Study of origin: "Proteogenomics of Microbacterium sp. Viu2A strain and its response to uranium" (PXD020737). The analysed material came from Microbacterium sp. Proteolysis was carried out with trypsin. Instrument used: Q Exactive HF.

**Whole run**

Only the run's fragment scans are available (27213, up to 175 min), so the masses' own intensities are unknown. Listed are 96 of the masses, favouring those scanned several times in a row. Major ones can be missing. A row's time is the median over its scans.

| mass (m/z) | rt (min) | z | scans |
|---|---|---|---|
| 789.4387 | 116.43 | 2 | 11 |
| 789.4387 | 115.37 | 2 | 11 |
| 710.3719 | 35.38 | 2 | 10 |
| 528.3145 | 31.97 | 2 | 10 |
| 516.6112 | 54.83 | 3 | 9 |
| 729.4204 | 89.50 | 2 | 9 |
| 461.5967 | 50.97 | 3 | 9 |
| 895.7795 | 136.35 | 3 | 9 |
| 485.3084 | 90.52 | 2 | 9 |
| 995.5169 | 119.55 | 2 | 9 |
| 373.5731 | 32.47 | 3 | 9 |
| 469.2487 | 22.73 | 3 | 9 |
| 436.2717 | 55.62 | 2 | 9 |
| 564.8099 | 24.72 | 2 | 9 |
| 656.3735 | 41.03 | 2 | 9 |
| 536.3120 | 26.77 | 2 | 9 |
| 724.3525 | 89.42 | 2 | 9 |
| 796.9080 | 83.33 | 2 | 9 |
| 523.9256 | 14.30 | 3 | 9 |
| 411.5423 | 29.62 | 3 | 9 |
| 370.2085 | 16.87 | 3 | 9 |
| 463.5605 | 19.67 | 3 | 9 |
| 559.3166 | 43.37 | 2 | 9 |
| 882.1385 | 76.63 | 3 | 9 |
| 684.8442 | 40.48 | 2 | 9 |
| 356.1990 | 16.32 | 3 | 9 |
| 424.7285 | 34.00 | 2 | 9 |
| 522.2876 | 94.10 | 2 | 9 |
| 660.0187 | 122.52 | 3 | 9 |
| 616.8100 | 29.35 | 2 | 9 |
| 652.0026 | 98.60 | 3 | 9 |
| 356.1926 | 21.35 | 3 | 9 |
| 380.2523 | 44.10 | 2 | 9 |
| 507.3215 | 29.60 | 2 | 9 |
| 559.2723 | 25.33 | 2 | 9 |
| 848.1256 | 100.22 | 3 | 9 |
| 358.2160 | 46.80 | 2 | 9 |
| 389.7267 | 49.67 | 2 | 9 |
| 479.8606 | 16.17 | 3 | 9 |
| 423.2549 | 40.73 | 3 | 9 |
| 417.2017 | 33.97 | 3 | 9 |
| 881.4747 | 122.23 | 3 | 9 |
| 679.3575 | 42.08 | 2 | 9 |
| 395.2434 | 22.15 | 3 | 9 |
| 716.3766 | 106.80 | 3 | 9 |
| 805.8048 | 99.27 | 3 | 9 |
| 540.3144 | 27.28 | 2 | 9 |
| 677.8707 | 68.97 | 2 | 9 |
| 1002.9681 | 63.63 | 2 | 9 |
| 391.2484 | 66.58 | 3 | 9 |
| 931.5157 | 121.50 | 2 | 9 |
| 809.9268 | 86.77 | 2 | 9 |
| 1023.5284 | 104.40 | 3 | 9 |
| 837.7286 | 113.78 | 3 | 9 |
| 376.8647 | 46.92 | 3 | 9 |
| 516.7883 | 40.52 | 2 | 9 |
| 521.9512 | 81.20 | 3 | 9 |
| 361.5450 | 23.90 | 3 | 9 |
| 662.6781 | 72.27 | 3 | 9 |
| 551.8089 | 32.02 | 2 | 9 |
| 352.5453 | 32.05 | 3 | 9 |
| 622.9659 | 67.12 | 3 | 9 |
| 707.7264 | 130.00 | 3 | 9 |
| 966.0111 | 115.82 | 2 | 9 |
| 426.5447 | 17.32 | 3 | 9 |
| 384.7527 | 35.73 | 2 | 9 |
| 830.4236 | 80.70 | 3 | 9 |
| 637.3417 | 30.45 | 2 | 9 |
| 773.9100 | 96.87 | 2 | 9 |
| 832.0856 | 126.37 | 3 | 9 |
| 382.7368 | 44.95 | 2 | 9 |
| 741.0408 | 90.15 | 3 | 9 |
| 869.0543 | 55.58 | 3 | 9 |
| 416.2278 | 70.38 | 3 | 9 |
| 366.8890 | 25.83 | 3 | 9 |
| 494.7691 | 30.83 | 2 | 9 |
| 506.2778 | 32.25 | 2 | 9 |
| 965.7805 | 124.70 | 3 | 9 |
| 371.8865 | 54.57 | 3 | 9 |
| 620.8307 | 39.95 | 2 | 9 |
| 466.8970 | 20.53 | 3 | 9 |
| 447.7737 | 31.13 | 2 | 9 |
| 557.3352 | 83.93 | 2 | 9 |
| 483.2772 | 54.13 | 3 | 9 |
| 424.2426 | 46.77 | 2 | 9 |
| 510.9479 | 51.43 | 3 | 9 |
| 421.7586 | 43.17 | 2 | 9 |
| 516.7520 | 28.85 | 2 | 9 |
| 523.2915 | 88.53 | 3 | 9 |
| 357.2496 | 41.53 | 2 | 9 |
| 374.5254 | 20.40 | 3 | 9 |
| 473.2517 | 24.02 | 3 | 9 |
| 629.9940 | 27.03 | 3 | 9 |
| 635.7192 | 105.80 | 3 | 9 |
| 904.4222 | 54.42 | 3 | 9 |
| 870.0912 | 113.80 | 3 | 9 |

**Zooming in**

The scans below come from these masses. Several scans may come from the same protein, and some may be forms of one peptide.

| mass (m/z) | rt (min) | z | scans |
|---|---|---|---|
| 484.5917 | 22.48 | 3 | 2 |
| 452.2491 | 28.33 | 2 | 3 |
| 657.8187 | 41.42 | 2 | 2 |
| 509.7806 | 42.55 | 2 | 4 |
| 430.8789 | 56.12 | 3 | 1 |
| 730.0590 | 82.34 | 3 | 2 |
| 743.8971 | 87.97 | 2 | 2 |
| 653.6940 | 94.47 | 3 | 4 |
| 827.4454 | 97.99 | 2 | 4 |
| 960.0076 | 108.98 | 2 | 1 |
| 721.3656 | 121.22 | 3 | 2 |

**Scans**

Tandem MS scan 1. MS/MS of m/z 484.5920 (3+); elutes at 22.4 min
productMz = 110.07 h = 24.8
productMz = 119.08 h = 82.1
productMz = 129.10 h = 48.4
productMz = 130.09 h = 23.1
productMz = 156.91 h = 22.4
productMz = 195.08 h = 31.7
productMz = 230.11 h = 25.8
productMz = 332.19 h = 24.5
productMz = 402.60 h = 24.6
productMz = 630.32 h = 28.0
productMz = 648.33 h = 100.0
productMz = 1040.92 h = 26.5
Ranking: {"TQGPHALVGGTTGAGK": "60%"}
Protein: FHA domain-containing protein (F6W70_12155, A0AAD3X0U1, Microbacterium maritypicum), if the peptide is right
Fragment ions: y(4) (332.19), y(8) (648.33), b(2) (230.11), y(1)-H2O (129.10), y(1)-NH3 (130.09), y(8)-H2O (630.32), H immonium (110.07)

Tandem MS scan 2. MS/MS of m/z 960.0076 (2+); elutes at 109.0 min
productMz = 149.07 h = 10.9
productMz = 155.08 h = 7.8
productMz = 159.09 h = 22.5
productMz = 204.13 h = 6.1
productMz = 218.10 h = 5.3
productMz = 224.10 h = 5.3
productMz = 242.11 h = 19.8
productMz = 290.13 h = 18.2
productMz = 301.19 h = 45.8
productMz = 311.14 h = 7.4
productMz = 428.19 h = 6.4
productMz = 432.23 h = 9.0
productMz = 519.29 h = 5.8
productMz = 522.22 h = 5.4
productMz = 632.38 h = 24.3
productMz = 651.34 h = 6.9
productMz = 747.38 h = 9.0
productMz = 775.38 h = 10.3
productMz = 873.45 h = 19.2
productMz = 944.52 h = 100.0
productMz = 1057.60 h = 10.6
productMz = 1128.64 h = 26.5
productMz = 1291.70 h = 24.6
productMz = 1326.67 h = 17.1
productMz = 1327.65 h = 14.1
Ranking: {"LSPGSWYALPQSPQLFK": "90%"}
Protein: Aspartate--tRNA ligase (aspS, A0ACD4B8C9, Microbacterium maritypicum)
Fragment ions: y(5) (632.38), y(8) (944.52), y(9) (1057.60), y(10) (1128.64), y(11) (1291.70), int. PG (155.08), int. SPG-H2O (224.10), int. SPG (242.11), int. PGSW (428.19), W immonium (159.09)

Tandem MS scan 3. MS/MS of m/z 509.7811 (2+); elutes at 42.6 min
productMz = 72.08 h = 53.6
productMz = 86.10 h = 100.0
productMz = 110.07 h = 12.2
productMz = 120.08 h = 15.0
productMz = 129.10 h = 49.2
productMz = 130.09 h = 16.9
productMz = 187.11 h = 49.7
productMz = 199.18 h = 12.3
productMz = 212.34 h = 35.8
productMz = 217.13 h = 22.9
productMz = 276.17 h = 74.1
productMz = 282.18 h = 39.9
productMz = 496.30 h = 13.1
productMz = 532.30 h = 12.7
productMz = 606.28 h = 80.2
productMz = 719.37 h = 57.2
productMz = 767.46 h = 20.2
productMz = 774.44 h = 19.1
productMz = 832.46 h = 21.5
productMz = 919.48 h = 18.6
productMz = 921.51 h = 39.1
Ranking: {"VSLINTDTR": "99%"}
Protein: dUTP diphosphatase (dut, A0ACD4BAU4, Microbacterium maritypicum)
Fragment ions: y(2) (276.17), y(5) (606.28), y(6) (719.37), y(7) (832.46), y(8) (919.48), b(2) (187.11), b(3)-H2O (282.18), V immonium (72.08), L/I immonium (86.10)

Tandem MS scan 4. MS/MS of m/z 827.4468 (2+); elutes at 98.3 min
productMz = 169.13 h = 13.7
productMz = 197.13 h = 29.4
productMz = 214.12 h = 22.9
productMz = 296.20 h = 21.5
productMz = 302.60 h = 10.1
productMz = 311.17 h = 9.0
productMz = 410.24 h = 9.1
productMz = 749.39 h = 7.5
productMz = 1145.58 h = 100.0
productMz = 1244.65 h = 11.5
Ranking: {"VNPVVPEAVLMVC(cam)AR": "90%"}
Protein: Fumarate hydratase class II (fumC, A0AAD3X3T4, Microbacterium maritypicum)
Fragment ions: y(6) (749.39), y(10) (1145.58), y(11) (1244.65), b(2) (214.12), b(3) (311.17), b(4) (410.24), int. PV-CO (169.13), int. PV (197.13), int. PVV (296.20)

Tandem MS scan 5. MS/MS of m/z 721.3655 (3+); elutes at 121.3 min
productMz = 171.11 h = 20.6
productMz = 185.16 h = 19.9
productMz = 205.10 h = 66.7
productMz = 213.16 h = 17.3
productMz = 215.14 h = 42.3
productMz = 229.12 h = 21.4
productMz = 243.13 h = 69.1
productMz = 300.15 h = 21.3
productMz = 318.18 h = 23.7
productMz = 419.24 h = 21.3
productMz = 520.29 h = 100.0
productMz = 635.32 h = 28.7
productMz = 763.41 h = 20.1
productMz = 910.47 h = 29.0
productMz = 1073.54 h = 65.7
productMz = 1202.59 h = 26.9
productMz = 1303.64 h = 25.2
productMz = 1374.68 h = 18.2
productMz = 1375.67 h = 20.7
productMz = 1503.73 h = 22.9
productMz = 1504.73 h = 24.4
Ranking: {"FGLELVEATEYFKDTPFR": "99%"}
Protein: Aspartate--tRNA ligase (aspS, A0ACD4B8C9, Microbacterium maritypicum)
Fragment ions: y(3) (419.24), y(4) (520.29), y(5) (635.32), y(6) (763.41), y(7) (910.47), y(8) (1073.54), y(9) (1202.59), y(10) (1303.64), y(11) (1374.68), y(12) (1503.73), b(2) (205.10), b(3) (318.18), int. GL (171.11), int. LV-CO (185.16), int. LV (213.16), int. LE-CO (215.14), int. VE (229.12), int. LE (243.13), int. GLE (300.15), y(11) isotope (1375.67), y(12) isotope (1504.73)

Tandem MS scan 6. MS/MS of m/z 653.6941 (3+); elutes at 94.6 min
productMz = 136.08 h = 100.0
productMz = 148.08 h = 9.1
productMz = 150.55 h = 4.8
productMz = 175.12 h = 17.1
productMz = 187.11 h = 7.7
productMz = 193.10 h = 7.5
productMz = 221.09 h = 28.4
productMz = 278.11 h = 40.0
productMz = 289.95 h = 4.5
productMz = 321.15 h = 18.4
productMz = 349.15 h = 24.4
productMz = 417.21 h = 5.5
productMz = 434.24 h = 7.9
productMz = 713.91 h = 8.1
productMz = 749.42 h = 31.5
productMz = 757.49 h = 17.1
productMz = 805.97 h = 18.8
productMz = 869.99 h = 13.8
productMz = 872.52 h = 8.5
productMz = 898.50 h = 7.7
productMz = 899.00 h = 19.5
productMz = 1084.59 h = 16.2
Ranking: {"YGGALASVRPDDLASIVVR": "99%"}
Protein: a variant or close relative of Putative beta-ketoadipyl-CoA thiolase (MLI01_12680, A0A4Y4B8Z9, Microbacterium maritypicum)
Fragment ions: y(1) (175.12), y(7) (757.49), y(8) (872.52), y(10) (1084.59), y(13)^2+ (713.91), y(14)^2+ (749.42), y(15)^2+ (805.97), y(17)^2+ (869.99), y(18)^2+ (898.50), b(2) (221.09), b(3) (278.11), b(4) (349.15), a(2) (193.10), a(4) (321.15), int. SV (187.11), Y immonium (136.08)

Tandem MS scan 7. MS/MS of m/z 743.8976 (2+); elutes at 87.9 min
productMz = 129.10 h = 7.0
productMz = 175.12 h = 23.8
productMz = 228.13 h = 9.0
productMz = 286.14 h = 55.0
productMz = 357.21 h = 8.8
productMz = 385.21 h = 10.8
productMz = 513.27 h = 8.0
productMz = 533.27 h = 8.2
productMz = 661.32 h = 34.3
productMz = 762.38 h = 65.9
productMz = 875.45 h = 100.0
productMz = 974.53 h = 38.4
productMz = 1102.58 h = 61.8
Ranking: {"GDLVQVITGATQER": "99%"}
Protein: 50S ribosomal protein L24 (rplX, A0ACD4B493, Microbacterium maritypicum)
Fragment ions: y(1) (175.12), y(4) (533.27), y(6) (661.32), y(7) (762.38), y(8) (875.45), y(9) (974.53), y(10) (1102.58), b(3) (286.14), b(4) (385.21), b(5) (513.27), a(4) (357.21), int. VQ (228.13)

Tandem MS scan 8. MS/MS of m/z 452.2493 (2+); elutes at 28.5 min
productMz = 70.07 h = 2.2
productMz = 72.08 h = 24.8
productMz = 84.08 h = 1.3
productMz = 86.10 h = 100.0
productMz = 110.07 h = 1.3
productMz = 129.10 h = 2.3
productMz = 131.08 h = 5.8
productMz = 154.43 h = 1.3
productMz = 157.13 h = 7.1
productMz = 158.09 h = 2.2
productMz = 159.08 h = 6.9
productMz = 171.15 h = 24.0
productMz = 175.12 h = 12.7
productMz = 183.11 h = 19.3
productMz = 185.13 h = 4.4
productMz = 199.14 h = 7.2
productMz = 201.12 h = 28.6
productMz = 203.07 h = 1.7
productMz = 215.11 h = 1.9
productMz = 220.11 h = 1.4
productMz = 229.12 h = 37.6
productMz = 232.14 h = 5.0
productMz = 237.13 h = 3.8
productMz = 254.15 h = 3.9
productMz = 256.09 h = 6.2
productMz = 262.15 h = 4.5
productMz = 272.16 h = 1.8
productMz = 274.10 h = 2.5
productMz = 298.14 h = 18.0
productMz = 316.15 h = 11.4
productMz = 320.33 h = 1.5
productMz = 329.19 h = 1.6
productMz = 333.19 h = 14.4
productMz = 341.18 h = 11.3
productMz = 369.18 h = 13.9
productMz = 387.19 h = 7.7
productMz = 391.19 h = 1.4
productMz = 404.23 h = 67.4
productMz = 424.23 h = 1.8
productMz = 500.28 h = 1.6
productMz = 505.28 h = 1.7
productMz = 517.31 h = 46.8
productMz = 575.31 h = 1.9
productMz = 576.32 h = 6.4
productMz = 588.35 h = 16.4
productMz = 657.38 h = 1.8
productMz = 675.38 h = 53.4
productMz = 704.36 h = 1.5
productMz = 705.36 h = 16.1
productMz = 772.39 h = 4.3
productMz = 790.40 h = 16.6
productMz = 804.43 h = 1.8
Ranking: {"LDSAIATGR": "99%"}
Protein: Protoporphyrinogen oxidase (F6W70_01310, A0AAD3ZYL8, Microbacterium maritypicum)
Fragment ions: y(1) (175.12), y(2) (232.14), y(3) (333.19), y(4) (404.23), y(5) (517.31), y(6) (588.35), y(7) (675.38), y(8) (790.40), b(2) (229.12), b(3) (316.15), b(4) (387.19), y(1)-NH3 (158.09), y(2)-NH3 (215.11), y(5)-NH3 (500.28), y(7)-H2O^2+ (329.19), y(8)-H2O (772.39), b(3)-H2O (298.14), b(4)-H2O (369.18), a(2) (201.12), int. SA-CO (131.08), int. AI-CO (157.13), int. SA (159.08), int. AI (185.13), int. DS (203.07), int. SAI-H2O (254.15), int. DSA-H2O (256.09), int. SAI (272.16), int. DSA (274.10), L/I immonium (86.10)

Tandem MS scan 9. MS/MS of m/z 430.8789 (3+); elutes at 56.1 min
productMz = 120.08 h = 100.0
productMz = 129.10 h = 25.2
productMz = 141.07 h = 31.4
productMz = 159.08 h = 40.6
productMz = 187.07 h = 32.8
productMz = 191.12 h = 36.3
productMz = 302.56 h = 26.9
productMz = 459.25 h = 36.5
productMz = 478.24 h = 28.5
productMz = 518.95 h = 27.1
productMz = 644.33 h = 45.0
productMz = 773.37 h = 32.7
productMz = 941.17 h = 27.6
Ranking: {"GELAFENAHFR": "90%"}
Protein: ABC transporter ATP-binding protein/permease (NMQ05_05535, A0ACD4B985, Microbacterium maritypicum)
Fragment ions: y(3) (459.25), y(5) (644.33), y(6) (773.37), b(2) (187.07), a(2) (159.08), F immonium (120.08)

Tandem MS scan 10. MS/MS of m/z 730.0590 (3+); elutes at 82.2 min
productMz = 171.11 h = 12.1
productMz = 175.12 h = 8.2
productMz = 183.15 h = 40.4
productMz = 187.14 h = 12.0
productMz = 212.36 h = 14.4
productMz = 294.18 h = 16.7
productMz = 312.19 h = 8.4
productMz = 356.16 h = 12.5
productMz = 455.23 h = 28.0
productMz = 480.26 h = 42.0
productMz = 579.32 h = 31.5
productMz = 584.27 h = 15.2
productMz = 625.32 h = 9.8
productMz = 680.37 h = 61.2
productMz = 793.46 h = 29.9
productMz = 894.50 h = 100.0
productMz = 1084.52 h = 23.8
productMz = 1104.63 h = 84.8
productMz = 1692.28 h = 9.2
Ranking: {"VAPSGNVETTQPITLTVYAAR": "90%"}
Protein: non-specific serine/threonine protein kinase (PWF71_00155, A0AAJ6AND4, Microbacterium maritypicum)
Fragment ions: y(1) (175.12), y(4) (480.26), y(5) (579.32), y(6) (680.37), y(7) (793.46), y(8) (894.50), y(10) (1104.63), b(2) (171.11), b(7) (625.32), b(11) (1084.52), int. PIT-H2O (294.18), int. PIT (312.19), int. PSGN (356.16), int. PSGNVE (584.27)

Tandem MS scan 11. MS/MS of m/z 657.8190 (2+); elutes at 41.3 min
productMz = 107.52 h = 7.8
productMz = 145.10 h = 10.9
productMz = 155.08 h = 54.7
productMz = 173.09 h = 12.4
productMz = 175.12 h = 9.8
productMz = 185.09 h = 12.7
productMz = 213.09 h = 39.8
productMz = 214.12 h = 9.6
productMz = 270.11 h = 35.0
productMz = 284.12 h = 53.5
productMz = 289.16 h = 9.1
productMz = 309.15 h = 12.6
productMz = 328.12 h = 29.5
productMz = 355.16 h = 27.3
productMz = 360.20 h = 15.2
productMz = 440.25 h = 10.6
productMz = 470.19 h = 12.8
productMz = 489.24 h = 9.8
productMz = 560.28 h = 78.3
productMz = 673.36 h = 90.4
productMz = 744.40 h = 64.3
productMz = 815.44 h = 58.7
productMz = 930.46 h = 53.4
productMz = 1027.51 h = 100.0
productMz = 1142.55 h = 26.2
Ranking: {"ATDPDAALAEANR": "99%"}
Protein: TPM domain-containing protein (PWF71_10320, A0AAJ5V928, Microbacterium maritypicum)
Fragment ions: y(1) (175.12), y(2) (289.16), y(3) (360.20), y(4) (489.24), y(5) (560.28), y(6) (673.36), y(7) (744.40), y(8) (815.44), y(9) (930.46), y(10) (1027.51), y(11) (1142.55), b(2) (173.09), b(2)-H2O (155.08), b(3)-H2O (270.11), a(2) (145.10), int. DP-CO (185.09), int. DP (213.09), int. PDA (284.12), int. DPD (328.12), int. PDAA (355.16)

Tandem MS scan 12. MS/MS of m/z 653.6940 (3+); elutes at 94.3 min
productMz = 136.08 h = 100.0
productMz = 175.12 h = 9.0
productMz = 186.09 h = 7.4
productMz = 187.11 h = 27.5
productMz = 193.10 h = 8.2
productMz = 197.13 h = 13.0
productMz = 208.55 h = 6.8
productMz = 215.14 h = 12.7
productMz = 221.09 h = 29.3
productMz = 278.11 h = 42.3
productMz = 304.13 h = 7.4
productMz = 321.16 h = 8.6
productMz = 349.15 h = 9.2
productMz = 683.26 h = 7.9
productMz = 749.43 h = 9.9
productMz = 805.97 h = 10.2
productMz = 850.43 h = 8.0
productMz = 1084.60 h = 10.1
The same precursor as scan 6 and at about the same time. Recurring here: that scan's b(2), b(3), b(4), y(1), y(10), y(14)^2+ and y(15)^2+.
Ranking: {"YGGALASVRPDDLASIVVR": "90%"}
Protein: a variant or close relative of Putative beta-ketoadipyl-CoA thiolase (MLI01_12680, A0A4Y4B8Z9, Microbacterium maritypicum)
Fragment ions: y(1) (175.12), y(10) (1084.60), y(14)^2+ (749.43), y(15)^2+ (805.97), b(2) (221.09), b(3) (278.11), b(4) (349.15), a(2) (193.10), a(4) (321.16), int. GGA (186.09), int. SV (187.11), Y immonium (136.08)

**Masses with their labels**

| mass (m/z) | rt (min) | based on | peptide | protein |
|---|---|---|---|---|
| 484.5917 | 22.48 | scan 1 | TQGPHALVGGTTGAGK (uncertain) | FHA domain-containing protein (A0AAD3X0U1), if the peptide is right |
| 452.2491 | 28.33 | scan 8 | LDSAIATGR | Protoporphyrinogen oxidase (A0AAD3ZYL8) |
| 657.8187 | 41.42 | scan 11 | ATDPDAALAEANR | TPM domain-containing protein (A0AAJ5V928) |
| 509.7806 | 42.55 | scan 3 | VSLINTDTR | dut |
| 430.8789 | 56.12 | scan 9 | GELAFENAHFR | ABC transporter ATP-binding protein/permease (A0ACD4B985) |
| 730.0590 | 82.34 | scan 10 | VAPSGNVETTQPITLTVYAAR | non-specific serine/threonine protein kinase (A0AAJ6AND4) |
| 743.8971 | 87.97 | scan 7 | GDLVQVITGATQER | rplX |
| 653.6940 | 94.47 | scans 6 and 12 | YGGALASVRPDDLASIVVR | a variant or close relative of Putative beta-ketoadipyl-CoA thiolase (A0A4Y4B8Z9) |
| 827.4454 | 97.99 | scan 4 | VNPVVPEAVLMVC(cam)AR | fumC |
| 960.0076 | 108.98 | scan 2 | LSPGSWYALPQSPQLFK | aspS |
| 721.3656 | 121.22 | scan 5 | FGLELVEATEYFKDTPFR | aspS |

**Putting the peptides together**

- Scans 2 and 5: 2 peptides of Aspartate--tRNA ligase (aspS, A0ACD4B8C9, Microbacterium maritypicum). These scans cover residues 184-200 and 290-307 of its 593 residues.